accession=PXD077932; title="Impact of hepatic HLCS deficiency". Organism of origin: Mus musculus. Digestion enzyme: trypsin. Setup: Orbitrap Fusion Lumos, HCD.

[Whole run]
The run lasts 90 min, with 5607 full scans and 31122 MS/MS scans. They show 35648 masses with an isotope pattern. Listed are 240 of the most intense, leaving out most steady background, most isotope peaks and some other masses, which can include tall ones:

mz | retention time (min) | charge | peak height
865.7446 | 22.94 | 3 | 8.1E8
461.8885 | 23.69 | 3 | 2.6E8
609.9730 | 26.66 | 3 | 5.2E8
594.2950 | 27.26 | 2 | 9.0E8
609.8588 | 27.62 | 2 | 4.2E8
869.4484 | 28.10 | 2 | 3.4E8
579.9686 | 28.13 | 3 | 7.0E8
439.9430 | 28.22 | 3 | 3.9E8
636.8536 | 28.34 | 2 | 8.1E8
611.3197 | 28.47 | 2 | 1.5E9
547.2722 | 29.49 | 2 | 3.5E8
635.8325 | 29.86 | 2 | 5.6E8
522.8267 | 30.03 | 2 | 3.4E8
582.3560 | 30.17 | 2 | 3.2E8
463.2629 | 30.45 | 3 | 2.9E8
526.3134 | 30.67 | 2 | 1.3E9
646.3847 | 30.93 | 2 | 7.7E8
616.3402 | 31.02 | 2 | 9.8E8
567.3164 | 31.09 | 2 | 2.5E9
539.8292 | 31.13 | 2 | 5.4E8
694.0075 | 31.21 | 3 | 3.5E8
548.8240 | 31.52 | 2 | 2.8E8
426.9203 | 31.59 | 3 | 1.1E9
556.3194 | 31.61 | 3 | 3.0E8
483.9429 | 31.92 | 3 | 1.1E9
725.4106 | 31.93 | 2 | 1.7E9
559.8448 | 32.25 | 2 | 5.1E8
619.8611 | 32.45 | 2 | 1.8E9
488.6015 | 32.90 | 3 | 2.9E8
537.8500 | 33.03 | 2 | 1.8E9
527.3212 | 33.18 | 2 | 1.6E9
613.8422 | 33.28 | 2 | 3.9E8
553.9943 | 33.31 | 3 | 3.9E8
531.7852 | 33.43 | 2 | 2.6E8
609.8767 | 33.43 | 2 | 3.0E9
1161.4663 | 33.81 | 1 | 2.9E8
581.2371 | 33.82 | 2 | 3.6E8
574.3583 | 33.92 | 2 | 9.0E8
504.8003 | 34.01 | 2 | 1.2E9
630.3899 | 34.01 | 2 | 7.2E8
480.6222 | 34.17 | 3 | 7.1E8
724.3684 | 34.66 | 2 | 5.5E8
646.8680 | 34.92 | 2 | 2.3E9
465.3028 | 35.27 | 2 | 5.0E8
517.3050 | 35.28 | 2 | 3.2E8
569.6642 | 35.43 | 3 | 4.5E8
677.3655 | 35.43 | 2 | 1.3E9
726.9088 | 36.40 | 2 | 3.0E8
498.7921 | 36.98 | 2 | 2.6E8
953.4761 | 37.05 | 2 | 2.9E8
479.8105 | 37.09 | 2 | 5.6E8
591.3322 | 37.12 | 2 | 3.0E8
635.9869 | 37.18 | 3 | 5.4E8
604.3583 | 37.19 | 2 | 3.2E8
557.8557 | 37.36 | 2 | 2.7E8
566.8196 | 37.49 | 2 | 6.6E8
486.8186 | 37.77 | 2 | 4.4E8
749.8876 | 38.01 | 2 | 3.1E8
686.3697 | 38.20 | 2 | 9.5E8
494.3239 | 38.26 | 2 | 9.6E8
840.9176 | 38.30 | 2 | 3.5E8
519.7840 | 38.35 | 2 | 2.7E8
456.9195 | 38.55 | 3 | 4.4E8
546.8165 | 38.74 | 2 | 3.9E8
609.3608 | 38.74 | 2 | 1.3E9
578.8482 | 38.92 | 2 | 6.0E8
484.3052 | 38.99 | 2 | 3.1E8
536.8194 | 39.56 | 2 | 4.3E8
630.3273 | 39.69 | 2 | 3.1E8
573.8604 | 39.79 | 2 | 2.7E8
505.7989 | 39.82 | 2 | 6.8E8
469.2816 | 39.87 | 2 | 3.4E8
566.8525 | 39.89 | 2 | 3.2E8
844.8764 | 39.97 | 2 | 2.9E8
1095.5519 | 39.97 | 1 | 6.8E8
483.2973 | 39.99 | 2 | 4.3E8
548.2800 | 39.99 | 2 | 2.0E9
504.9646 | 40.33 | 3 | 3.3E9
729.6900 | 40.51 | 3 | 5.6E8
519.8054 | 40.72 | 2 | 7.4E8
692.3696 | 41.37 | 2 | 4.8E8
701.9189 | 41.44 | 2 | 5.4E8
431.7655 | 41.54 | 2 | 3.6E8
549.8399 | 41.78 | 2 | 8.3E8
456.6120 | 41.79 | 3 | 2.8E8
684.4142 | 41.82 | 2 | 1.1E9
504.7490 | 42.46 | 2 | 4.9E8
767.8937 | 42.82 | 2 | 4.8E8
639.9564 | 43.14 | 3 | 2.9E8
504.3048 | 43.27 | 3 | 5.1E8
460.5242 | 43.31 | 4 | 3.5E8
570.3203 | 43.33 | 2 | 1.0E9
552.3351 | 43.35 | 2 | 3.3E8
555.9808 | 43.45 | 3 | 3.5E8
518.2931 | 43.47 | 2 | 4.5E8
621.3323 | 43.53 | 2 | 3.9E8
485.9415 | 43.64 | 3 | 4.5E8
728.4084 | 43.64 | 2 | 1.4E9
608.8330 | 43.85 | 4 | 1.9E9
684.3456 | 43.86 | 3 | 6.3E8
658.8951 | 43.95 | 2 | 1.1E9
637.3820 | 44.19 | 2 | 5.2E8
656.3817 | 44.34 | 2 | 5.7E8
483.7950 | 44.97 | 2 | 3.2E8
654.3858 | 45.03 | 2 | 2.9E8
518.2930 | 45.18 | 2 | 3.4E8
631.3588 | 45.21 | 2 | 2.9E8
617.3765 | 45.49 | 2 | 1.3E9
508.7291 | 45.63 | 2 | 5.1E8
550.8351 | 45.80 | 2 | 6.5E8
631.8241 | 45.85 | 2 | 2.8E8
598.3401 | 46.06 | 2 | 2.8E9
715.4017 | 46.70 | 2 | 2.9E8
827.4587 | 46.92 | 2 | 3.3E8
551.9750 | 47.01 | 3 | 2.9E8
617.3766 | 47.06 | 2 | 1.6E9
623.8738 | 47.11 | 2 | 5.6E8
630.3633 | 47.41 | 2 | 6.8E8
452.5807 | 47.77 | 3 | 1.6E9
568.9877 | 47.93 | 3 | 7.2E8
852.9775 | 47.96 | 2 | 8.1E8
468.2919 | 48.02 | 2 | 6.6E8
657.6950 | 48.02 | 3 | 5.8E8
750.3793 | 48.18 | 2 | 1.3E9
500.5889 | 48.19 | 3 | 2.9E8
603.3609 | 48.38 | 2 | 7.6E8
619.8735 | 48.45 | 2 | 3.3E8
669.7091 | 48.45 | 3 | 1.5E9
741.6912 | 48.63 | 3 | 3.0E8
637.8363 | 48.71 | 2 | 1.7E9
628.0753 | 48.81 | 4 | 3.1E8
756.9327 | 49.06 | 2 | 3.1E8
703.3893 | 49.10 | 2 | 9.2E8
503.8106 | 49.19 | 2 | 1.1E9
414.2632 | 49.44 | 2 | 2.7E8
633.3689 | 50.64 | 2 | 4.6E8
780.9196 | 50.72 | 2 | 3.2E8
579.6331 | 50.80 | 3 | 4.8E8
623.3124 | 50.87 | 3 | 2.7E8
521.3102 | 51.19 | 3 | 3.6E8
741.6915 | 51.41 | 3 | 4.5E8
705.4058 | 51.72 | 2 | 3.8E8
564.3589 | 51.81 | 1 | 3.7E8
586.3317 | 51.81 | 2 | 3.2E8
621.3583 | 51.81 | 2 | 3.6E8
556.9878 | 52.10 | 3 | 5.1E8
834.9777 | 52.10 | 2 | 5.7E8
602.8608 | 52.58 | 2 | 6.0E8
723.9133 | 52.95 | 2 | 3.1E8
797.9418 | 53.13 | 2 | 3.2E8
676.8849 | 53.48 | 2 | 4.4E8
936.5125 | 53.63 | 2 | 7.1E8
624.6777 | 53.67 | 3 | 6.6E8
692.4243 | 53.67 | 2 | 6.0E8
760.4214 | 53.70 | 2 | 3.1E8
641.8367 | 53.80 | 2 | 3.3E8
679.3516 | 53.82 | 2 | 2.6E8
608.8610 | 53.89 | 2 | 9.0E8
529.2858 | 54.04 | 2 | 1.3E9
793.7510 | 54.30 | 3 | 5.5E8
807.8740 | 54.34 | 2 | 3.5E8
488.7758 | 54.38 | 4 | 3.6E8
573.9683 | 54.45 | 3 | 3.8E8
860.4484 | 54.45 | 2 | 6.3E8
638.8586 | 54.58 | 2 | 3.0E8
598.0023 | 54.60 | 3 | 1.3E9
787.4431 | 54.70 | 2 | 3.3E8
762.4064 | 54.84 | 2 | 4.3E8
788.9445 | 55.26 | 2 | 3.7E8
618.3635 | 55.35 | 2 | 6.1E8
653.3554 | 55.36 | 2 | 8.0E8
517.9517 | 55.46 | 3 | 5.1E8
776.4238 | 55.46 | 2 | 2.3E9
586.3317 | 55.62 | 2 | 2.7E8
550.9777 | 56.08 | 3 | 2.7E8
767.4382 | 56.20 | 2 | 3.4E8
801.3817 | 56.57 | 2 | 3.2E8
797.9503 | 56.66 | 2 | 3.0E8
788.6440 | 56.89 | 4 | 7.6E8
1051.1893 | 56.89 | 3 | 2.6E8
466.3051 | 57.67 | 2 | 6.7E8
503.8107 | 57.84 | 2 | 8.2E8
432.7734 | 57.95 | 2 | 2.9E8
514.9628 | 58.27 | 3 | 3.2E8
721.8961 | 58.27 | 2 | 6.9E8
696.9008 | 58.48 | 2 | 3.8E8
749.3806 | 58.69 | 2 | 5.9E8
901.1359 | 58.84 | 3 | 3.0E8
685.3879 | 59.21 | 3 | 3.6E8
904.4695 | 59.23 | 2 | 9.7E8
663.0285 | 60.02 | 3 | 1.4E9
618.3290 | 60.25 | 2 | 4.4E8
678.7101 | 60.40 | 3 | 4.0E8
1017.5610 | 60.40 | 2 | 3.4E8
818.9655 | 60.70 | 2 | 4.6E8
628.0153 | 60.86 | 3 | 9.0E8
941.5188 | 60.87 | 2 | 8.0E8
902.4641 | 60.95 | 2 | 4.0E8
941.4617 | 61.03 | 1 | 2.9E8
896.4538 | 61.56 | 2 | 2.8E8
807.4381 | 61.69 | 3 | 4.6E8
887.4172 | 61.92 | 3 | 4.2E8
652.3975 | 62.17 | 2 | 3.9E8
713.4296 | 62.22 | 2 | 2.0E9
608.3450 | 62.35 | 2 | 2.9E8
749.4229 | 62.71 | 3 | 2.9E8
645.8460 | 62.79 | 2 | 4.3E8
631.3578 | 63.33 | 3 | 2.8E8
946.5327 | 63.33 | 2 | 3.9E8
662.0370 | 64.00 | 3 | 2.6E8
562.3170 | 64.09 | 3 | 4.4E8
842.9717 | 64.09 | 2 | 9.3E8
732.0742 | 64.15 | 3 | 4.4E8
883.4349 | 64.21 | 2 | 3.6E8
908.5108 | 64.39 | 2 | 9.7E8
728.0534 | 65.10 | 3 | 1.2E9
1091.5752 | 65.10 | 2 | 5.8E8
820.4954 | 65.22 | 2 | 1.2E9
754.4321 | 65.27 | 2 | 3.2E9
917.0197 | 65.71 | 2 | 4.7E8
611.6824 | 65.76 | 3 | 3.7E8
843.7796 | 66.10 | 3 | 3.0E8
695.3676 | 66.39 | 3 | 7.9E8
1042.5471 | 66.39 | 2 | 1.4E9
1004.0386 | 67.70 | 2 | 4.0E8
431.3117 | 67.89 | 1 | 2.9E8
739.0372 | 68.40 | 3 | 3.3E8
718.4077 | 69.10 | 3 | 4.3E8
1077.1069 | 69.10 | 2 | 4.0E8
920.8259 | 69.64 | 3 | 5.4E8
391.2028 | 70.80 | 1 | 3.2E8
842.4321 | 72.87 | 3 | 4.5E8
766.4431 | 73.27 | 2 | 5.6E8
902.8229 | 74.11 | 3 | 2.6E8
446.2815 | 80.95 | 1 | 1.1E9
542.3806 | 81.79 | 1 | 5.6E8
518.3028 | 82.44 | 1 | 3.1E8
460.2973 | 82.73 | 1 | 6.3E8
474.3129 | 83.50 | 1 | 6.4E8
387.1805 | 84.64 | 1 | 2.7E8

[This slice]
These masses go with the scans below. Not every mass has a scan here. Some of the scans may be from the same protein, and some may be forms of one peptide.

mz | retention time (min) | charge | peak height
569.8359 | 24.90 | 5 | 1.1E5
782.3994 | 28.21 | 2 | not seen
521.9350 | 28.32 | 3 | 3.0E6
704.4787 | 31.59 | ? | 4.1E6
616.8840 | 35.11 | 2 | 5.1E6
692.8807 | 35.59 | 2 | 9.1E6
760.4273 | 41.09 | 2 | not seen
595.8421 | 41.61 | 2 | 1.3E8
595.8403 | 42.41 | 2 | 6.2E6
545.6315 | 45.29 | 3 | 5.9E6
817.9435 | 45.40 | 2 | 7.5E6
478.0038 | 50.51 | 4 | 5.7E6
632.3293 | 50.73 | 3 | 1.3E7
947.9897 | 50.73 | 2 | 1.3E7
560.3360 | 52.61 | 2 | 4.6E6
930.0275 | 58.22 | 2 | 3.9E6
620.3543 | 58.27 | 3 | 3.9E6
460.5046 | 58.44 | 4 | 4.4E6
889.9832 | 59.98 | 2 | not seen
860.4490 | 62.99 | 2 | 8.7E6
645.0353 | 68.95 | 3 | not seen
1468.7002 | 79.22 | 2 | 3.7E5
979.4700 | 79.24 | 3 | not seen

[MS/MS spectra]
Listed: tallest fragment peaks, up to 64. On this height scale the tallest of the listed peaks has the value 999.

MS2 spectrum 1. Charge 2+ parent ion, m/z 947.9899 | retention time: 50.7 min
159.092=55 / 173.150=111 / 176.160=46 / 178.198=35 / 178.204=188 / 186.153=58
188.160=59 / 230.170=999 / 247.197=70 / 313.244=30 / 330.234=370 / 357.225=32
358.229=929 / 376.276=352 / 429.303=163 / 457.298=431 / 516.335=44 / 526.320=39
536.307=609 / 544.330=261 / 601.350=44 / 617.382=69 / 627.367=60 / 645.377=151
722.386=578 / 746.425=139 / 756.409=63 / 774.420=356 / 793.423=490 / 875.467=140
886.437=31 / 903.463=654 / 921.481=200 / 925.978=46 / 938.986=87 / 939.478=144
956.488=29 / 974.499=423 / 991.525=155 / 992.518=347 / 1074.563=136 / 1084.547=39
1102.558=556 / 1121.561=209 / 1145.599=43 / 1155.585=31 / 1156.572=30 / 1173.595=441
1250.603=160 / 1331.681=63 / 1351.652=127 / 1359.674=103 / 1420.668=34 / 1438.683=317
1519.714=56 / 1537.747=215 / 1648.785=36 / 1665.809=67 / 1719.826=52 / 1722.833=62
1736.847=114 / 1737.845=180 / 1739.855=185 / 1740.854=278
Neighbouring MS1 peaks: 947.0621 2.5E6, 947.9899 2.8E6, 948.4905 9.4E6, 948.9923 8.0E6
Best hit: [TMT6plex]-QVSTEEAQAWC[Carbamidomethyl]K[TMT6plex]
How sure: 0.99
Runners-up: none
Assigned peaks: 159.09 (immonium W), 230.17 (whole tag), 330.23 (a1), 358.23 (b1), 376.28 (y1), 429.30 (a2), 457.30 (b2), 516.34 (a3), 526.32 (b3-H2O), 536.31 (y2), 544.33 (b3), 617.38 (a4), 627.37 (b4-H2O), 645.38 (b4), 722.39 (y3), 746.43 (a5), 756.41 (b5-H2O), 774.42 (b5), 793.42 (y4), 875.47 (a6), 886.44 (b6-NH3), 903.46 (b6), 921.48 (y5), 938.99 (p-H2O²⁺), 939.48 (p-NH3²⁺), 956.49 (b7-H2O), 974.50 (b7), 992.52 (y6), 1074.56 (a8), 1084.55 (b8-H2O), 1102.56 (b8), 1121.56 (y7), 1145.60 (a9), 1155.59 (b9-H2O), 1156.57 (b9-NH3), 1173.60 (b9), 1250.60 (y8), 1331.68 (a10), 1351.65 (y9), 1359.67 (b10), 1420.67 (y10-H2O), 1438.68 (y10), 1519.71 (b11), 1537.75 (y11)

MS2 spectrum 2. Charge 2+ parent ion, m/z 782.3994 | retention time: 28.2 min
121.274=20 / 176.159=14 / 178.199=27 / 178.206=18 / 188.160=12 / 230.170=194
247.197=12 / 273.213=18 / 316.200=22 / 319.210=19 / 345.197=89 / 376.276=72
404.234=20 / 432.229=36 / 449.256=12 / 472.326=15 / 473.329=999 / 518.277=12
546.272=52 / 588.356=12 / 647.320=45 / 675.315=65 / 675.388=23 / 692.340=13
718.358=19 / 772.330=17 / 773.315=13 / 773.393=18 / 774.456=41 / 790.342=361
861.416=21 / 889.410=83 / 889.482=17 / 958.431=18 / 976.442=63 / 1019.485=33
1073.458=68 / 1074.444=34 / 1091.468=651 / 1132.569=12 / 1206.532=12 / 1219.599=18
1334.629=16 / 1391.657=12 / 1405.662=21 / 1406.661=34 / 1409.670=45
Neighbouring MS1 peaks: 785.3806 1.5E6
Best hit: [TMT6plex]-DSNEDVSDPK[TMT6plex]
How sure: 0.99
Runners-up: none
Assigned peaks: 230.17 (whole tag), 345.20 (b1), 376.28 (y1), 404.23 (a2), 432.23 (b2), 473.33 (y2), 518.28 (a3), 546.27 (b3), 588.36 (y3), 647.32 (a4), 675.32 (b4), 675.39 (y4), 772.33 (b5-H2O), 773.32 (b5-NH3), 773.39 (p-H2O²⁺), 774.46 (y5), 790.34 (b5), 861.42 (a6), 889.41 (b6), 889.48 (y6), 958.43 (b7-H2O), 976.44 (b7), 1073.46 (b8-H2O), 1074.44 (b8-NH3), 1091.47 (b8), 1132.57 (y8), 1219.60 (y9)

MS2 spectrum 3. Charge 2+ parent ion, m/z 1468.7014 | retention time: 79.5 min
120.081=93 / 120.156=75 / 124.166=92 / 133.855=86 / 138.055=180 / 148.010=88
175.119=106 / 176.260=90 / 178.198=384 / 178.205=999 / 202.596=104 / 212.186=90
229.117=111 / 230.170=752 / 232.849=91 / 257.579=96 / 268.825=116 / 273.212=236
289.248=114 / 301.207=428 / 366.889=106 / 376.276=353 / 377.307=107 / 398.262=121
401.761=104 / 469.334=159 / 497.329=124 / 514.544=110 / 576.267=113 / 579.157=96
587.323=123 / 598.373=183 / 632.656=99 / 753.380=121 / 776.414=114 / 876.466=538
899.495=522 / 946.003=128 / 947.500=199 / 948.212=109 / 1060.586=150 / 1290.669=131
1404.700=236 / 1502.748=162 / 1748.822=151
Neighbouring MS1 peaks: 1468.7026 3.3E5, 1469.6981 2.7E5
Best hit: [TMT6plex]-APVTYDALMDM[Oxidation]EYLDM[Oxidation]VVNESLR
How sure: 0.30
Runners-up: [TMT6plex]-APVTYDALM[Oxidation]DMEYLDM[Oxidation]VVNESLR (prob. 0.30); [TMT6plex]-APVTYDALM[Oxidation]DM[Oxidation]EYLDMVVNESLR (prob. 0.30)
The doubt is over which residue is modified.
Assigned peaks, taking the likeliest candidate: 175.12 (y1), 230.17 (whole tag), 273.21 (a1), 301.21 (b1), 398.26 (b2), 469.33 (a3), 497.33 (b3), 576.27 (int(PVTYD)), 598.37 (b4), 876.47 (b6), 899.50 (y8-CH4SO), 947.50 (b7), 1060.59 (b8), 1290.67 (y11-CH4SO)

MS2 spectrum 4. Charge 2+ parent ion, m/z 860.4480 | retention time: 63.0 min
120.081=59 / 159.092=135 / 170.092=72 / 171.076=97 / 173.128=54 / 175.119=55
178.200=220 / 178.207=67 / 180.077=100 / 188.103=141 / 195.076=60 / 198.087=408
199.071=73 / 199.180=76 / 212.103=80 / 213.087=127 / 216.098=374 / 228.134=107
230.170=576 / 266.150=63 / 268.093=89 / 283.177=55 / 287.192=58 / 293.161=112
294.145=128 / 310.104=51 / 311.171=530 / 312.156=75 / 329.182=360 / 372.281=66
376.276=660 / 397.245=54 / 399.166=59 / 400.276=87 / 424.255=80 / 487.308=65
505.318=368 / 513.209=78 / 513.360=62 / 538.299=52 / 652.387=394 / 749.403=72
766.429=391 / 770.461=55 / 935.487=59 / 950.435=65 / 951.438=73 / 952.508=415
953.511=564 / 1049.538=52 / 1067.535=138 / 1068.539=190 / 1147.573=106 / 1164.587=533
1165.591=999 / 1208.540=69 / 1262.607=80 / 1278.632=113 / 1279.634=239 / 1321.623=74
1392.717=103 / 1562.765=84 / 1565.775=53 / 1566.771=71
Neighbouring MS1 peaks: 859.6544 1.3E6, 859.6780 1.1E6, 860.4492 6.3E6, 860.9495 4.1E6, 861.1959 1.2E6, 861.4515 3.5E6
Best hit: QSIINPDWNFEK[TMT6plex]
How sure: 0.99
Runners-up: none
Assigned peaks: 120.08 (immonium F), 159.09 (immonium W), 188.10 (a2), 198.09 (b2-H2O), 199.07 (b2-NH3), 212.10 (int(NP)), 213.09 (int(PD)), 216.10 (b2), 228.13 (int(IN)), 230.17 (whole tag), 311.17 (b3-H2O), 312.16 (b3-NH3), 329.18 (b3), 376.28 (y1), 399.17 (int(PDW)), 424.26 (b4-H2O), 487.31 (y2-H2O), 505.32 (y2), 513.21 (int(NPDW)), 538.30 (b5-H2O), 652.39 (y3), 749.40 (y4-NH3), 766.43 (y4), 935.49 (y5-NH3), 952.51 (y5), 1067.54 (y6), 1147.57 (y7-NH3), 1164.59 (y7), 1278.63 (y8)

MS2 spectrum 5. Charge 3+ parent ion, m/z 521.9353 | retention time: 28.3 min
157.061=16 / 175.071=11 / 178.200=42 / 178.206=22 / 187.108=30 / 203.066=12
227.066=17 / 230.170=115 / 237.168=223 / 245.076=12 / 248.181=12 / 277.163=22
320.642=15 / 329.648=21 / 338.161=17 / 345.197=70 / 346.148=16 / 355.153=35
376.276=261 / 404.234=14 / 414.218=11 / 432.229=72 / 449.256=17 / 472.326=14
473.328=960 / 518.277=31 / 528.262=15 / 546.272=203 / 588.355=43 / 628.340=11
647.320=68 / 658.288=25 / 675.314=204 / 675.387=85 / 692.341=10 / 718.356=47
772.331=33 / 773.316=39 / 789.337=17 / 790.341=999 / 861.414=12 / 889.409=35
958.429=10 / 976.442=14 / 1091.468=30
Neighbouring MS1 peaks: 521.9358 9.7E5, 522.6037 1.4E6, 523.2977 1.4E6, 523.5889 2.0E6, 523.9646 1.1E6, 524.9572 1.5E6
Same neutral mass as scan 2, in a different charge state and at about the same time. The peaks in common include that scan's b5, b6, b7, b8, y1, y2, y3 and y4.
Best hit: [TMT6plex]-DSNEDVSDPK[TMT6plex]
How sure: 0.99
Runners-up: none
Assigned peaks: 175.07 (int(SD-CO)), 187.11 (int(VS)), 203.07 (int(SD)), 227.07 (int(ED-H2O)), 230.17 (whole tag), 237.17 (y2²⁺), 245.08 (int(ED)), 345.20 (b1), 376.28 (y1), 404.23 (a2), 414.22 (b2-H2O), 432.23 (b2), 473.33 (y2), 518.28 (a3), 528.26 (b3-H2O), 546.27 (b3), 588.36 (y3), 647.32 (a4), 658.29 (b4-NH3), 675.31 (b4), 675.39 (y4), 772.33 (b5-H2O), 773.32 (b5-NH3), 790.34 (b5), 861.41 (a6), 889.41 (b6), 958.43 (b7-H2O), 976.44 (b7), 1091.47 (b8)

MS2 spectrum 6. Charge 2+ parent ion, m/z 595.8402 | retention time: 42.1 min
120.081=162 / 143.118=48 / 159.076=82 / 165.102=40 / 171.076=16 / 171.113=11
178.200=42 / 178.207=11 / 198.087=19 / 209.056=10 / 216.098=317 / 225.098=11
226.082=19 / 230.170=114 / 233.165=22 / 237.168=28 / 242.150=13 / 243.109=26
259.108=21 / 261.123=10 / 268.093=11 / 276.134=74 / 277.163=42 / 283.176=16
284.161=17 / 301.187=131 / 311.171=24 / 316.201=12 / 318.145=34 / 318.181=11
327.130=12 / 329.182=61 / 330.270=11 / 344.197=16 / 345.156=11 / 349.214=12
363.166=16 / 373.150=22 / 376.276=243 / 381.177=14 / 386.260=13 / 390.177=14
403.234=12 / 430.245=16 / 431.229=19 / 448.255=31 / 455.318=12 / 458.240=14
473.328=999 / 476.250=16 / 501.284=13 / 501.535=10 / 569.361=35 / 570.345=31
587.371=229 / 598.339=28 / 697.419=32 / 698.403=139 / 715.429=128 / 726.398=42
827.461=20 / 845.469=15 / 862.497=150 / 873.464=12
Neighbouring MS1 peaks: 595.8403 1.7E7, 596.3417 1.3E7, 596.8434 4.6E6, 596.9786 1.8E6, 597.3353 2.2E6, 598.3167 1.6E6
Best hit: SAGLFQNPK[TMT6plex]
How sure: 0.99
Runners-up: none
Assigned peaks: 120.08 (immonium F), 143.12 (int(GL-CO)), 159.08 (b2), 171.11 (int(GL)), 198.09 (b3-H2O), 216.10 (b3), 230.17 (whole tag), 242.15 (int(AGL)), 243.11 (int(QN)), 276.13 (int(FQ)), 301.19 (a4), 311.17 (b4-H2O), 318.18 (int(GLF)), 329.18 (b4), 376.28 (y1), 390.18 (int(FQN)), 448.26 (a5), 455.32 (y2-H2O), 458.24 (b5-H2O), 473.33 (y2), 476.25 (b5), 569.36 (y3-H2O), 570.35 (y3-NH3), 587.37 (y3), 697.42 (y4-H2O), 698.40 (y4-NH3), 715.43 (y4), 845.47 (y5-NH3), 862.50 (y5)

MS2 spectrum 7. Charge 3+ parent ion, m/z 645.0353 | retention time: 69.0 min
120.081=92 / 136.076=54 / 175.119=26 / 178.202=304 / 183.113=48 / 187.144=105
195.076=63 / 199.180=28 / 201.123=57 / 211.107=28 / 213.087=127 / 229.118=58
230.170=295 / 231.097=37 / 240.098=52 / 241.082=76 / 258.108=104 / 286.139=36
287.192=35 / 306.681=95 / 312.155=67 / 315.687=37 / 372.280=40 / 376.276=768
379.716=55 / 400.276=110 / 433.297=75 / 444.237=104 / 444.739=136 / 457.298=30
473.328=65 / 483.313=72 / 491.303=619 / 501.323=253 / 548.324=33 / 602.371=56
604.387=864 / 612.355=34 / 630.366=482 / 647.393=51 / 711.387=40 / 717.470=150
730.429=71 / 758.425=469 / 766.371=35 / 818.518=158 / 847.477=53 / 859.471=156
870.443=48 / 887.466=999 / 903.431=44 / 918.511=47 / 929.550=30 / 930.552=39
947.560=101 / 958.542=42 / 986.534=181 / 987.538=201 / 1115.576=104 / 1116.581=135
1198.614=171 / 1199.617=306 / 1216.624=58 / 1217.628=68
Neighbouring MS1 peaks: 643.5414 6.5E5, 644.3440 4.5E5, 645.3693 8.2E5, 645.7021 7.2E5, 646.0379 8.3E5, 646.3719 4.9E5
Best hit: [TMT6plex]-GLTEQEVETILDK[TMT6plex]
How sure: 0.99
Runners-up: none
Assigned peaks: 201.12 (int(EV-CO)), 211.11 (int(EV-H2O)), 213.09 (int(TE-H2O)), 229.12 (int(EV)), 230.17 (whole tag), 231.10 (int(TE)), 240.10 (int(EQ-H2O)), 258.11 (int(EQ)), 287.19 (b1), 372.28 (a2), 376.28 (y1), 400.28 (b2), 473.33 (a3), 483.31 (b3-H2O), 491.30 (y2), 501.32 (b3), 602.37 (a4), 604.39 (y3), 612.36 (b4-H2O), 630.37 (b4), 717.47 (y4), 730.43 (a5), 758.43 (b5), 818.52 (y5), 859.47 (a6), 870.44 (b6-NH3), 887.47 (b6), 929.55 (y6-H2O), 947.56 (y6), 958.54 (a7), 986.53 (b7), 987.54 (b7+i), 1115.58 (b8), 1116.58 (b8+i), 1198.61 (b9-H2O), 1216.62 (b9), 1217.63 (b9+i)

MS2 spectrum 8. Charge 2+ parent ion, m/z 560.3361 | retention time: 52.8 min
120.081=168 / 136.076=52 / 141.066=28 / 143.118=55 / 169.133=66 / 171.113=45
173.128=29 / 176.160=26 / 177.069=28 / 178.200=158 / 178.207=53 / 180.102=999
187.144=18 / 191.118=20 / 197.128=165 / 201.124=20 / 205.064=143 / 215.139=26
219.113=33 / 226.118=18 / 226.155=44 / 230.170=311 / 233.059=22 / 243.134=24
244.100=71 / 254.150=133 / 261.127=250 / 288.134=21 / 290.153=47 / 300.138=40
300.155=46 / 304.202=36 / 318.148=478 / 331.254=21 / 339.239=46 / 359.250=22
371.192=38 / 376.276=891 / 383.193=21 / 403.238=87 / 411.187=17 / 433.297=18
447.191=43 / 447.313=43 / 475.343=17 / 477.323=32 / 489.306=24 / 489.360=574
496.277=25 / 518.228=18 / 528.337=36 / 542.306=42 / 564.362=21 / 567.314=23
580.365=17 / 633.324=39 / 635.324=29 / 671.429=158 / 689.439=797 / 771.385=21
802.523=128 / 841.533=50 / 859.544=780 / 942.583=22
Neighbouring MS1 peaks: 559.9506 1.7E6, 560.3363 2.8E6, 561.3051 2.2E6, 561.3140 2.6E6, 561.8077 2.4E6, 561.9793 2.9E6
Best hit: LM[Oxidation]GLEALK[TMT6plex]
How sure: 0.99
Runners-up: none
Assigned peaks: 143.12 (int(GL-CO)), 171.11 (int(GL)), 177.07 (int(M[Oxidation]G-CO)), 197.13 (b2-CH4SO), 205.06 (int(M[Oxidation]G)), 215.14 (int(LE-CO)), 230.17 (whole tag), 243.13 (int(LE)), 254.15 (b3-CH4SO), 261.13 (b2), 290.15 (a3), 300.14 (b3-H2O), 300.16 (int(GLE)), 318.15 (b3), 359.25 (y1-NH3), 371.19 (int(GLEA)), 376.28 (y1), 447.19 (int(M[Oxidation]GLE)), 489.36 (y2), 496.28 (b5-CH4SO), 528.34 (p-CH4SO²⁺), 567.31 (b6-CH4SO), 671.43 (y4-H2O), 689.44 (y4), 802.52 (y5), 841.53 (y6-H2O), 859.54 (y6), 942.58 (y7-CH4SO)

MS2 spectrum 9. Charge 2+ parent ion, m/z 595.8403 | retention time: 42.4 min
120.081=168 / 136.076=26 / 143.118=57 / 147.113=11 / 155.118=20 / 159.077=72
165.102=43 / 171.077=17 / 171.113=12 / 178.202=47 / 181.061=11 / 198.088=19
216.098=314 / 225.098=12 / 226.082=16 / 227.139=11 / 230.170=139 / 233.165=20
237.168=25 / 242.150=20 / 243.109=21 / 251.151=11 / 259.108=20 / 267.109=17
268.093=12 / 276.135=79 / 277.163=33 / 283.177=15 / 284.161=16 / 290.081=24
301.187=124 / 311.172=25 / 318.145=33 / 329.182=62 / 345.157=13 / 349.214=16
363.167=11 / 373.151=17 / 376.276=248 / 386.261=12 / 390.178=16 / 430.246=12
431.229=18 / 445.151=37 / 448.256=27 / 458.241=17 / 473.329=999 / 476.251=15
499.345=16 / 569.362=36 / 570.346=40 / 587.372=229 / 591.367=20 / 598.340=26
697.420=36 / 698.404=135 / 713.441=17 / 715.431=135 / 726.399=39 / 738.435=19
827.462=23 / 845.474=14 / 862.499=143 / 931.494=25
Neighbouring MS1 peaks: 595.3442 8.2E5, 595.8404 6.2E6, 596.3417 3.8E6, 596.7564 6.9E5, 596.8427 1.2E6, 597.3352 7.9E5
The same precursor as scan 6 and at about the same time. Shared peaks include scan 6's b3, b4, b5, y1, y2, y3, y4 and y5.
Best hit: SAGLFQNPK[TMT6plex]
How sure: 0.99
Runners-up: none
Assigned peaks: 120.08 (immonium F), 143.12 (int(GL-CO)), 159.08 (b2), 171.11 (int(GL)), 198.09 (b3-H2O), 216.10 (b3), 230.17 (whole tag), 242.15 (int(AGL)), 243.11 (int(QN)), 276.14 (int(FQ)), 301.19 (a4), 311.17 (b4-H2O), 329.18 (b4), 376.28 (y1), 390.18 (int(FQN)), 448.26 (a5), 458.24 (b5-H2O), 473.33 (y2), 476.25 (b5), 569.36 (y3-H2O), 570.35 (y3-NH3), 587.37 (y3), 697.42 (y4-H2O), 698.40 (y4-NH3), 715.43 (y4), 845.47 (y5-NH3), 862.50 (y5)

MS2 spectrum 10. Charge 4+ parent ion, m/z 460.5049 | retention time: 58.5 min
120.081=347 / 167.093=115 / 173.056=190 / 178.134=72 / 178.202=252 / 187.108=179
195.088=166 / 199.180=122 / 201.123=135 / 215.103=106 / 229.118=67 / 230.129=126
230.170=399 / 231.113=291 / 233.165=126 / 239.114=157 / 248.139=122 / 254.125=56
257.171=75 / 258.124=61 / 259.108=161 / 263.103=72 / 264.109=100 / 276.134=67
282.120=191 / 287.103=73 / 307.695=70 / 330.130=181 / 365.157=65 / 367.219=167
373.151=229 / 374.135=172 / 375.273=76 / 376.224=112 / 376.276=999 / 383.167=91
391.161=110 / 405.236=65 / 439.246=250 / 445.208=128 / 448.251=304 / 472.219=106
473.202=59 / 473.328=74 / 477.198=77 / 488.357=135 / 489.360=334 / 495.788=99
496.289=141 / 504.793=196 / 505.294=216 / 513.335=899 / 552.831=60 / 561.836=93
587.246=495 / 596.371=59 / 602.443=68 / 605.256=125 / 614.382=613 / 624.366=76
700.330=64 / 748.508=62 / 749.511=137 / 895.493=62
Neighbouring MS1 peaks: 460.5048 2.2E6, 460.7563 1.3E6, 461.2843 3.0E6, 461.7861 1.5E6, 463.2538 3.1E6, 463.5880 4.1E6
Best hit: QFDVDILISGHTHK[TMT6plex]
How sure: 0.99
Runners-up: none
Assigned peaks: 120.08 (immonium F), 167.09 (int(GH-CO)), 187.11 (int(DV-CO)), 195.09 (int(GH)), 201.12 (int(IS)), 215.10 (int(DV)), 229.12 (int(DI)), 230.17 (whole tag), 239.11 (int(HT)), 248.14 (a2), 257.17 (y2²⁺), 258.12 (b2-H2O), 259.11 (b2-NH3), 263.10 (int(FD)), 264.11 (int(SGH-H2O)), 276.13 (b2), 282.12 (int(SGH)), 307.70 (y3²⁺), 330.13 (int(DVD)), 367.22 (y4-H2O²⁺), 373.15 (b3-H2O), 374.14 (b3-NH3), 376.22 (y4²⁺), 376.28 (y1), 383.17 (int(SGHT)), 391.16 (b3), 439.25 (y6-H2O²⁺), 448.25 (y6²⁺), 472.22 (b4-H2O), 473.20 (b4-NH3), 477.20 (int(FDVD)), 495.79 (y7-H2O²⁺), 504.79 (y7²⁺), 505.29 (y7²⁺+i), 513.34 (y2), 587.25 (b5-H2O), 596.37 (y3-H2O), 605.26 (b5), 614.38 (y3), 700.33 (b6-H2O), 895.49 (y6)

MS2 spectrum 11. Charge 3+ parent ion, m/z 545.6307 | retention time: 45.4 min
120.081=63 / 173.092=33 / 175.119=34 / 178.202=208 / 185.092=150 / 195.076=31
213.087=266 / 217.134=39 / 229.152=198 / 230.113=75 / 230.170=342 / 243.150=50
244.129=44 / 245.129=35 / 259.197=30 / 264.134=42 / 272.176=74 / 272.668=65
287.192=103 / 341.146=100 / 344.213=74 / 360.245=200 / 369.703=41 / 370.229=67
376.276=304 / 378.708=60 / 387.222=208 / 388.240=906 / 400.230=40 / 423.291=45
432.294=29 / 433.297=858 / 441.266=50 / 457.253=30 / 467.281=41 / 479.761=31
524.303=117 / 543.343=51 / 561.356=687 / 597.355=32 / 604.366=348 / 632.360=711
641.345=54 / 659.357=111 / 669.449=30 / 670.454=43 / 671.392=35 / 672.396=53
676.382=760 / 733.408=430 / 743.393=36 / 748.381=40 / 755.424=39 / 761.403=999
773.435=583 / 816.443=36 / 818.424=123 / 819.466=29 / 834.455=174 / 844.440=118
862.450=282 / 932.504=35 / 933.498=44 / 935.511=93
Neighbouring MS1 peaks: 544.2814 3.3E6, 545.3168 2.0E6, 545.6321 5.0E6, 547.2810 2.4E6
Best hit: [TMT6plex]-GTPFETPDQGK[TMT6plex]
How sure: 0.99
Runners-up: none
Assigned peaks: 120.08 (immonium F), 185.09 (int(PD-CO)), 213.09 (int(PD)), 217.13 (int(PF-CO)), 230.17 (whole tag), 245.13 (int(PF)), 259.20 (a1), 272.67 (y3-NH3²⁺), 287.19 (b1), 341.15 (int(PDQ)), 360.25 (a2), 370.23 (b2-H2O), 376.28 (y1), 378.71 (y5-NH3²⁺), 387.22 (y5²⁺), 388.24 (b2), 433.30 (y2), 467.28 (b3-H2O), 543.34 (y3-H2O), 561.36 (y3), 604.37 (a4), 632.36 (b4), 659.36 (y4-NH3), 676.38 (y4), 733.41 (a5), 743.39 (b5-H2O), 755.42 (y5-H2O), 761.40 (b5), 773.44 (y5), 834.46 (a6), 844.44 (b6-H2O), 862.45 (b6)

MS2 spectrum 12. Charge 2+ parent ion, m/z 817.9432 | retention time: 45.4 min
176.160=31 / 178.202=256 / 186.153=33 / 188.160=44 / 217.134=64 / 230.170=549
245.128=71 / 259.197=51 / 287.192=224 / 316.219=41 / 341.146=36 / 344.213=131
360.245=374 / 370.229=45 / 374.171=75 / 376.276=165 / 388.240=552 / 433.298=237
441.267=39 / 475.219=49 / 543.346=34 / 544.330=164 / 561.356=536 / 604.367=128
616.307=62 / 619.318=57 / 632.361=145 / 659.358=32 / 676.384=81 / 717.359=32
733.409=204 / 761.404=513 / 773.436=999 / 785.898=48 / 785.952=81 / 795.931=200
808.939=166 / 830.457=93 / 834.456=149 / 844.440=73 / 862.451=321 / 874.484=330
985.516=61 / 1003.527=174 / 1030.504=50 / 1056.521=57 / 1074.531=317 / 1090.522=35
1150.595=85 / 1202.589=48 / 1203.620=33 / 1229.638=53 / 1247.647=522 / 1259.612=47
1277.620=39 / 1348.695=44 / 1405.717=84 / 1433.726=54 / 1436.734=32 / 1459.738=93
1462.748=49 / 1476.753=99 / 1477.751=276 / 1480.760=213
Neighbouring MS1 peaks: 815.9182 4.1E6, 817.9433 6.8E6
The same neutral mass as scan 11, at another charge and at about the same time. The peaks in common include scan 11's b4, b5, b6, y1, y2, y3, y4 and y5.
Best hit: [TMT6plex]-GTPFETPDQGK[TMT6plex]
How sure: 0.99
Runners-up: none
Assigned peaks: 217.13 (int(PF-CO)), 230.17 (whole tag), 245.13 (int(PF)), 259.20 (a1), 287.19 (b1), 341.15 (int(PDQ)), 360.25 (a2), 370.23 (b2-H2O), 374.17 (int(PFE)), 376.28 (y1), 388.24 (b2), 433.30 (y2), 475.22 (int(TPFE)), 543.35 (y3-H2O), 544.33 (y3-NH3), 561.36 (y3), 604.37 (a4), 632.36 (b4), 659.36 (y4-NH3), 676.38 (y4), 733.41 (a5), 761.40 (b5), 773.44 (y5), 808.94 (p-H2O²⁺), 834.46 (a6), 844.44 (b6-H2O), 862.45 (b6), 874.48 (y6), 985.52 (y7-H2O), 1003.53 (y7), 1056.52 (b8-H2O), 1074.53 (b8), 1150.60 (y8), 1202.59 (b9), 1229.64 (y9-H2O), 1247.65 (y9), 1259.61 (b10), 1348.70 (y10)

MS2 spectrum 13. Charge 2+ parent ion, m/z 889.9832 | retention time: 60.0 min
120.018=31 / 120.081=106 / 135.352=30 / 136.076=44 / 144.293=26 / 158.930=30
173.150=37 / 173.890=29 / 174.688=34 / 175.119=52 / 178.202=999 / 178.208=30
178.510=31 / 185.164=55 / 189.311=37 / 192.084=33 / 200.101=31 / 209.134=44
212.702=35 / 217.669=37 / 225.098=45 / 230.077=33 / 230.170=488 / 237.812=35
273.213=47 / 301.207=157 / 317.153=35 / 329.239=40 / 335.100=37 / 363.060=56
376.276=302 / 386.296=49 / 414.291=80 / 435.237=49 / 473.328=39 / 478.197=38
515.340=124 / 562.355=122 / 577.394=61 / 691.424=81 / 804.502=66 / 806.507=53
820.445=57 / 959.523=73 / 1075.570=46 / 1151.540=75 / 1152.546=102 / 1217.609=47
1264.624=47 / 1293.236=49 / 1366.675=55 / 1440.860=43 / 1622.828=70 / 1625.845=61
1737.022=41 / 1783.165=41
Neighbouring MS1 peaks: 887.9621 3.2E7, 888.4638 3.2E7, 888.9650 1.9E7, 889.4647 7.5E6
Best hit: [TMT6plex]-AITISEDEEWK[TMT6plex]
How sure: 0.99
Runners-up: none
Assigned peaks: 230.17 (whole tag), 273.21 (a1), 301.21 (b1), 376.28 (y1), 386.30 (a2), 414.29 (b2), 515.34 (b3), 562.36 (y2), 820.45 (y4), 959.52 (b7), 1151.54 (y7), 1152.55 (y7+i), 1217.61 (b9), 1264.62 (y8)

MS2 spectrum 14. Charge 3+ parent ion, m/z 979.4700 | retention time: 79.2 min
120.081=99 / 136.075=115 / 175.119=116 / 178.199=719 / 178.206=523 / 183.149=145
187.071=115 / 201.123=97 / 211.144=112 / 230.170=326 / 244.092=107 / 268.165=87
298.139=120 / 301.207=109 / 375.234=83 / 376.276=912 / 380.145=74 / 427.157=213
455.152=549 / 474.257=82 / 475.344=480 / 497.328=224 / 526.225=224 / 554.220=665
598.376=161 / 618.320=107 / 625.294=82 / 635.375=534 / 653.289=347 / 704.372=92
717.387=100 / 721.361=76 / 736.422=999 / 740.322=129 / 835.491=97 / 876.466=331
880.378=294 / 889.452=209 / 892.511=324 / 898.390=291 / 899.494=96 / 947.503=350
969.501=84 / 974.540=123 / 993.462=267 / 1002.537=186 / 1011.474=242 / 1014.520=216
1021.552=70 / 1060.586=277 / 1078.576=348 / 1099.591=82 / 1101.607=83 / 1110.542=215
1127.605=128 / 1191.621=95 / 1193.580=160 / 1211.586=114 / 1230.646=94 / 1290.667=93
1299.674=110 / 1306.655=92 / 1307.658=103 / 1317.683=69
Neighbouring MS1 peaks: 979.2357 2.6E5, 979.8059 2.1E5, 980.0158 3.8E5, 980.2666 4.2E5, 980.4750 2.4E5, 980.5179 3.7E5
Best hit: [TMT6plex]-APVTYDALMDM[Oxidation]EYLDM[Oxidation]VVNESLR
How sure: 0.95
Runners-up: [TMT6plex]-APVTYDALM[Oxidation]DMEYLDM[Oxidation]VVNESLR (prob. 0.05)
The doubt is over which residue is modified.
Assigned peaks, taking the likeliest candidate: 136.08 (immonium Y), 175.12 (y1), 230.17 (whole tag), 301.21 (b1), 375.23 (y3), 497.33 (b3), 598.38 (b4), 618.32 (y5), 717.39 (y6), 876.47 (b6), 899.49 (y8-CH4SO), 947.50 (b7), 1014.52 (y9-CH4SO), 1060.59 (b8), 1127.61 (y10-CH4SO), 1191.62 (b9), 1290.67 (y11-CH4SO), 1306.66 (b10), 1307.66 (b10+i)

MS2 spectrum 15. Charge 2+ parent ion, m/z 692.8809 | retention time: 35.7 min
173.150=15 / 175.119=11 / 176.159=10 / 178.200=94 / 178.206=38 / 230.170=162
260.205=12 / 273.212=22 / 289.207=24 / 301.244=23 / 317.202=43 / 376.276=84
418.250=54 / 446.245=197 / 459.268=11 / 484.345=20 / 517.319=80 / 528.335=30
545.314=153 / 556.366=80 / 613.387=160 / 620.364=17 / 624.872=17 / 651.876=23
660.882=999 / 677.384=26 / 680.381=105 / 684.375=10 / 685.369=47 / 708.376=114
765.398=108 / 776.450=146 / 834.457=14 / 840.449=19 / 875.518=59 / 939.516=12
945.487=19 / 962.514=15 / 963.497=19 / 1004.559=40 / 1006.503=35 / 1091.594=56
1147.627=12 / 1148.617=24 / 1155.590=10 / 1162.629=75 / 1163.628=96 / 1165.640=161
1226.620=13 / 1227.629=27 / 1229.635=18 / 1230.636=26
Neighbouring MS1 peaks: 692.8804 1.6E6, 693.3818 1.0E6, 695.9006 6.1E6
Best hit: [TMT6plex]-SEVYGPM[Oxidation]K[TMT6plex]
How sure: 0.99
Runners-up: none
Assigned peaks: 230.17 (whole tag), 289.21 (a1), 317.20 (b1), 376.28 (y1), 418.25 (a2), 446.25 (b2), 517.32 (a3), 545.31 (b3), 556.37 (y3-CH4SO), 613.39 (y4-CH4SO), 620.36 (y3), 660.88 (p-CH4SO²⁺), 677.38 (y4), 680.38 (a4), 708.38 (b4), 765.40 (b5), 776.45 (y5-CH4SO), 840.45 (y5), 875.52 (y6-CH4SO), 939.52 (y6), 945.49 (b7-CH4SO), 1004.56 (y7-CH4SO)

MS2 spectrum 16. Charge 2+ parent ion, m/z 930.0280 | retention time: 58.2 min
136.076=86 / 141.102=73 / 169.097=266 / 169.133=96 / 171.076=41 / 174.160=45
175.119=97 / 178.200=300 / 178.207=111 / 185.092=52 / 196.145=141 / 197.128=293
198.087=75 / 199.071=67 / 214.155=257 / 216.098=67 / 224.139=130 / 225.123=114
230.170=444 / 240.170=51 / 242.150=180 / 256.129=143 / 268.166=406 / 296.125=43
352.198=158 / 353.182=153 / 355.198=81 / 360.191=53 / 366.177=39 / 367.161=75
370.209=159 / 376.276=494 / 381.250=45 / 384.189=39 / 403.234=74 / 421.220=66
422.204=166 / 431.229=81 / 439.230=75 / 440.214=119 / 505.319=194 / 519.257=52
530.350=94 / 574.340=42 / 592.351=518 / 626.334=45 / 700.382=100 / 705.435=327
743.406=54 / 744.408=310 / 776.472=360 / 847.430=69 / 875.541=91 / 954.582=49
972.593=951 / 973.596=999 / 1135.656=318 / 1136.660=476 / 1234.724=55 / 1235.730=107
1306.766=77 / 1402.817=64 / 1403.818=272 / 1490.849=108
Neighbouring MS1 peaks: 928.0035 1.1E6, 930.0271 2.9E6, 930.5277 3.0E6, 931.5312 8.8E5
Best hit: QLQSPAVYPVALSEK[TMT6plex]
How sure: 0.99
Runners-up: none
Assigned peaks: 136.08 (immonium Y), 141.10 (int(PA-CO)), 169.10 (int(PA)), 169.13 (int(PV-CO)), 185.09 (int(SP)), 197.13 (int(PV)), 198.09 (int(QS-H2O)), 214.16 (a2), 216.10 (int(QS)), 224.14 (b2-H2O), 225.12 (b2-NH3), 230.17 (whole tag), 242.15 (b2), 256.13 (int(SPA)), 268.17 (int(PAV)), 352.20 (b3-H2O), 353.18 (b3-NH3), 355.20 (int(SPAV)), 360.19 (int(VYP)), 370.21 (b3), 376.28 (y1), 381.25 (int(PVAL)), 384.19 (int(QSPA)), 431.23 (int(PAVY)), 439.23 (b4-H2O), 440.21 (b4-NH3), 505.32 (y2), 574.34 (y3-H2O), 592.35 (y3), 705.44 (y4), 776.47 (y5), 875.54 (y6), 954.58 (y7-H2O), 972.59 (y7), 973.60 (y7+i), 1135.66 (y8), 1234.72 (y9), 1402.82 (y11)

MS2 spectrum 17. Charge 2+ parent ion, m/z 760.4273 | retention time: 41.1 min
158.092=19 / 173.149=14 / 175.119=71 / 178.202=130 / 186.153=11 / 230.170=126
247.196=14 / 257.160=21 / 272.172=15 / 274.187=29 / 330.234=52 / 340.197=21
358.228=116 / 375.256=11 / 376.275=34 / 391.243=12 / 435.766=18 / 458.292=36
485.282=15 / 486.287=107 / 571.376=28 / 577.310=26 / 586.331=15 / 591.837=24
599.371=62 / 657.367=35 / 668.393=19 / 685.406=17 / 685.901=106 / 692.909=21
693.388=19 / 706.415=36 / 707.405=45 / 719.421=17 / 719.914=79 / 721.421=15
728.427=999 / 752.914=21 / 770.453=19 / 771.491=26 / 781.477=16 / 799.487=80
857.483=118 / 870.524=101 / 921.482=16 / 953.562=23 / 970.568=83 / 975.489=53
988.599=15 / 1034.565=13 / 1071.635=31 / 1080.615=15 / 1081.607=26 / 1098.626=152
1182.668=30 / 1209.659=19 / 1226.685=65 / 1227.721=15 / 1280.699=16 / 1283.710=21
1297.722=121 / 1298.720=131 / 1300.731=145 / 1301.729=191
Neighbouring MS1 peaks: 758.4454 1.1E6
Best hit: [TMT6plex]-QQISLATQM[Oxidation]VR
How sure: 0.99
Runners-up: none
Assigned peaks: 158.09 (y1-NH3), 175.12 (y1), 230.17 (whole tag), 257.16 (y2-NH3), 274.19 (y2), 330.23 (a1), 358.23 (b1), 458.29 (a2), 485.28 (y4-CH4SO), 486.29 (b2), 571.38 (a3), 586.33 (y5-CH4SO), 599.37 (b3), 657.37 (y6-CH4SO), 668.39 (b4-H2O), 728.43 (p-CH4SO²⁺), 770.45 (y7-CH4SO), 771.49 (a5), 781.48 (b5-H2O), 799.49 (b5), 857.48 (y8-CH4SO), 870.52 (b6), 921.48 (y8), 953.56 (b7-H2O), 970.57 (y9-CH4SO), 1034.57 (y9), 1098.63 (y10-CH4SO), 1182.67 (b9-CH4SO)

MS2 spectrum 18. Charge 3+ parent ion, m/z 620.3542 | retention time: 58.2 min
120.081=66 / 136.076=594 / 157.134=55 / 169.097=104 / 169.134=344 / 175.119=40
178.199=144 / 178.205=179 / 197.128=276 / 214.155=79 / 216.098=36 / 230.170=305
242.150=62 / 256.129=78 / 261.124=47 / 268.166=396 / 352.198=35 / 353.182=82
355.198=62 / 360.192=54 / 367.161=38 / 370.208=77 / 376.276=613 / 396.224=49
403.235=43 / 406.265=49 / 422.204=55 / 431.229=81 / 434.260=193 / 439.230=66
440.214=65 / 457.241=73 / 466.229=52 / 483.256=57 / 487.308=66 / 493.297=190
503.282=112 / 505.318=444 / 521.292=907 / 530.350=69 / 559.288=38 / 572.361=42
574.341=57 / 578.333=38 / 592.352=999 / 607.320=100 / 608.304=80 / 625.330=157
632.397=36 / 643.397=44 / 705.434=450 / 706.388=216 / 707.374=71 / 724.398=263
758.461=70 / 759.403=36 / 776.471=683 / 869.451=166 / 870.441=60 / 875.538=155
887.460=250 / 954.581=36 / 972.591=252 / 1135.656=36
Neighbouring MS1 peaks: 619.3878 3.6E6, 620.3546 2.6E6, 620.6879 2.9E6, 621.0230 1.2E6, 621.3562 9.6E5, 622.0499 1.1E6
The same neutral mass as scan 16, at another charge and at about the same time. Recurring here: scan 16's y1, y2, y3, y4, y5, y6, y7 and y8.
Best hit: QLQSPAVYPVALSEK[TMT6plex]
How sure: 0.99
Runners-up: none
Assigned peaks: 136.08 (immonium Y), 169.10 (int(PA)), 169.13 (int(PV-CO)), 197.13 (int(PV)), 214.16 (a2), 216.10 (int(QS)), 230.17 (whole tag), 242.15 (b2), 256.13 (int(SPA)), 261.12 (int(YP)), 268.17 (int(PAV)), 352.20 (b3-H2O), 353.18 (b3-NH3), 355.20 (int(SPAV)), 360.19 (int(VYP)), 370.21 (b3), 376.28 (y1), 431.23 (int(PAVY)), 439.23 (b4-H2O), 440.21 (b4-NH3), 457.24 (b4), 487.31 (y2-H2O), 505.32 (y2), 574.34 (y3-H2O), 592.35 (y3), 607.32 (b6-H2O), 608.30 (b6-NH3), 625.33 (b6), 705.43 (y4), 706.39 (b7-H2O), 707.37 (b7-NH3), 724.40 (b7), 758.46 (y5-H2O), 776.47 (y5), 869.45 (b8-H2O), 870.44 (b8-NH3), 875.54 (y6), 887.46 (b8), 954.58 (y7-H2O), 972.59 (y7), 1135.66 (y8)

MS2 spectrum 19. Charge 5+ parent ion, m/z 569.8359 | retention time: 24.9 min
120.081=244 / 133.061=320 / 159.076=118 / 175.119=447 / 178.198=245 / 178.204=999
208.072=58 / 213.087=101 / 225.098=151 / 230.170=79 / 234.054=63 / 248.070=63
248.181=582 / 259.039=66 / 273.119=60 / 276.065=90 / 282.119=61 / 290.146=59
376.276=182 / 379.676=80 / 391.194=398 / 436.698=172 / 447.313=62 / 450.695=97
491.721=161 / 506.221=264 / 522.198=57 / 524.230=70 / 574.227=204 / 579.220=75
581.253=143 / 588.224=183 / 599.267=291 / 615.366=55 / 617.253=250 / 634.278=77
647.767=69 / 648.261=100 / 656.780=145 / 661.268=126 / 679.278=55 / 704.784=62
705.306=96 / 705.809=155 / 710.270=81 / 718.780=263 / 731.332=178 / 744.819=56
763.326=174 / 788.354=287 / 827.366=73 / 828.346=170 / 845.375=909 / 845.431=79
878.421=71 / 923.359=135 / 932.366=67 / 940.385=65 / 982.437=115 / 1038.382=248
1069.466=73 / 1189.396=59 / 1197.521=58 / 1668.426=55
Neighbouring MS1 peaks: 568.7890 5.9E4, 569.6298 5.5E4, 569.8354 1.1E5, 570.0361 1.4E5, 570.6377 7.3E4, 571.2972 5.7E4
Best hit: [TMT6plex]-DC[Carbamidomethyl]NSC[Carbamidomethyl]GDHFNPDGASHGGPQDTDR
How sure: 0.99
Runners-up: none
Assigned peaks: 120.08 (immonium F), 159.08 (int(AS)), 175.12 (y1), 213.09 (int(PD)), 225.10 (int(SH)), 230.17 (whole tag), 248.07 (int(SC[Carbamidomethyl])), 273.12 (y2-NH3), 282.12 (int(SHG)), 290.15 (y2), 391.19 (y3), 491.72 (y9²⁺), 506.22 (y4), 579.22 (b8-H2O²⁺), 588.22 (b8²⁺), 599.27 (y12²⁺), 617.25 (y5-NH3), 634.28 (y5), 648.26 (y13-NH3²⁺), 656.78 (y13²⁺), 705.31 (y14²⁺), 705.81 (y14²⁺+i), 710.27 (b10-NH3²⁺), 718.78 (b10²⁺), 731.33 (y6), 788.35 (y7), 827.37 (y8-H2O), 828.35 (y8-NH3), 845.38 (y8), 923.36 (b6), 932.37 (b15²⁺), 982.44 (y9), 1038.38 (b7), 1069.47 (y10), 1197.52 (y12)

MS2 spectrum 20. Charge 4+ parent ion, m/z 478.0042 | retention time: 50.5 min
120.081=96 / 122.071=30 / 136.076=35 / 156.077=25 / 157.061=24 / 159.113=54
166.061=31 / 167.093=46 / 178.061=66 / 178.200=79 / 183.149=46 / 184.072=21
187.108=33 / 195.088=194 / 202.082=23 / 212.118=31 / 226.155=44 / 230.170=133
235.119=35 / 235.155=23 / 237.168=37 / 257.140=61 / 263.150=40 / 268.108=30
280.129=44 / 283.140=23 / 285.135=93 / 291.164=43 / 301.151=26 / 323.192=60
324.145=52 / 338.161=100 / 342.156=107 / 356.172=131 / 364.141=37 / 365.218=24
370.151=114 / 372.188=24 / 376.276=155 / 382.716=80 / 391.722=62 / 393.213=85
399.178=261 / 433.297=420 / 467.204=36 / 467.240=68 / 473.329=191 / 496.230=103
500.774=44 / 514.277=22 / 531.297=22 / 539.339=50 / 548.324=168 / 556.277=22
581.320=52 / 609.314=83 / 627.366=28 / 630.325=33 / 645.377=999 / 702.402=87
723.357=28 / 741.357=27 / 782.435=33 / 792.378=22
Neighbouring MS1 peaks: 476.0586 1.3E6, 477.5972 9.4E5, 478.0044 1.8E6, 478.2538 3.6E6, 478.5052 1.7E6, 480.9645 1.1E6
Best hit: GHFGPINSVAFHPDGK[TMT6plex]
How sure: 0.99
Runners-up: none
Assigned peaks: 120.08 (immonium F), 159.11 (int(SV-CO)), 167.09 (a2), 184.07 (int(NS-H2O)), 187.11 (int(SV)), 195.09 (b2), 202.08 (int(NS)), 230.17 (whole tag), 235.12 (int(HP)), 257.14 (int(HF-CO)), 283.14 (int(NSV-H2O)), 285.14 (int(HF)), 301.15 (int(NSV)), 323.19 (y4²⁺), 324.15 (b3-H2O), 342.16 (b3), 356.17 (int(AFH)), 372.19 (int(NSVA)), 376.28 (y1), 382.72 (y5-H2O²⁺), 391.72 (y5²⁺), 399.18 (b4), 433.30 (y2), 496.23 (b5), 500.77 (y7²⁺), 531.30 (y3-NH3), 548.32 (y3), 581.32 (a6), 609.31 (b6), 627.37 (y4-H2O), 645.38 (y4), 723.36 (b7), 782.44 (y5), 792.38 (b8-H2O)

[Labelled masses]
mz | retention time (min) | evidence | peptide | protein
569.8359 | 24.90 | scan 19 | [TMT6plex]-DC[Carbamidomethyl]NSC[Carbamidomethyl]GDHFNPDGASHGGPQDTDR | Ccs
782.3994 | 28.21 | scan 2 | [TMT6plex]-DSNEDVSDPK[TMT6plex] | Vwa8
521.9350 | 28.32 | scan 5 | [TMT6plex]-DSNEDVSDPK[TMT6plex] | Vwa8
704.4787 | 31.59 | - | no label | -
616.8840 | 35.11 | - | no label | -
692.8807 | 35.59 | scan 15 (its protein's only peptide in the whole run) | [TMT6plex]-SEVYGPM[Oxidation]K[TMT6plex] | Anpep (rests on one peptide)
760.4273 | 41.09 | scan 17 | [TMT6plex]-QQISLATQM[Oxidation]VR | Cct5
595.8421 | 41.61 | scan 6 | SAGLFQNPK[TMT6plex] | Ccs
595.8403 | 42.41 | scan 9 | SAGLFQNPK[TMT6plex] | Ccs
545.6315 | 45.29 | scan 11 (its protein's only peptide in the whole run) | [TMT6plex]-GTPFETPDQGK[TMT6plex] | Ormdl2 (or a close relative) (rests on one peptide)
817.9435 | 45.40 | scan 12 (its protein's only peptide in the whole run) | [TMT6plex]-GTPFETPDQGK[TMT6plex] | Ormdl2 (or a close relative) (rests on one peptide)
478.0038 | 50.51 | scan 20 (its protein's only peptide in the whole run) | GHFGPINSVAFHPDGK[TMT6plex] | Eif3i (rests on one peptide)
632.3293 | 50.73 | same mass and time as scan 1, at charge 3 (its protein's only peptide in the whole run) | [TMT6plex]-QVSTEEAQAWC[Carbamidomethyl]K[TMT6plex] | Rab9a (rests on one peptide)
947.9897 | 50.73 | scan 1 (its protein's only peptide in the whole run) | [TMT6plex]-QVSTEEAQAWC[Carbamidomethyl]K[TMT6plex] | Rab9a (rests on one peptide)
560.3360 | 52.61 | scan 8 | LM[Oxidation]GLEALK[TMT6plex] | Cct5
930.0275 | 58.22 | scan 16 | QLQSPAVYPVALSEK[TMT6plex] | Naprt
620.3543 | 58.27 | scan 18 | QLQSPAVYPVALSEK[TMT6plex] | Naprt
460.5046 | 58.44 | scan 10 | QFDVDILISGHTHK[TMT6plex] | Vps29
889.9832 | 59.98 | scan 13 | [TMT6plex]-AITISEDEEWK[TMT6plex] | Cyp3a25
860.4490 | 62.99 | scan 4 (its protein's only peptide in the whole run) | QSIINPDWNFEK[TMT6plex] | Nsf (rests on one peptide)
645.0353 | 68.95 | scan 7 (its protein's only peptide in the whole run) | [TMT6plex]-GLTEQEVETILDK[TMT6plex] | Cul3 (rests on one peptide)
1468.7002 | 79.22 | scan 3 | [TMT6plex]-APVTYDALMDM[Oxidation]EYLDM[Oxidation]VVNESLR (site uncertain) | Cyp3a25
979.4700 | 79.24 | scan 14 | [TMT6plex]-APVTYDALMDM[Oxidation]EYLDM[Oxidation]VVNESLR (site uncertain) | Cyp3a25

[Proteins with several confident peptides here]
- Scans 3, 13 and 14: 2 peptides of Cytochrome P450 3A25 (Cyp3a25, O09158). These scans cover residues 117-127 and 343-365 of its 503 residues.
- Scans 6, 9 and 19: 2 peptides of Copper chaperone for superoxide dismutase (Ccs, Q9WU84). These scans cover residues 140-163 and 233-241 of its 274 residues.
- Scans 8 and 17: 2 peptides of T-complex protein 1 subunit epsilon (Cct5, P80316). These scans cover residues 28-35 and 515-525 of its 541 residues.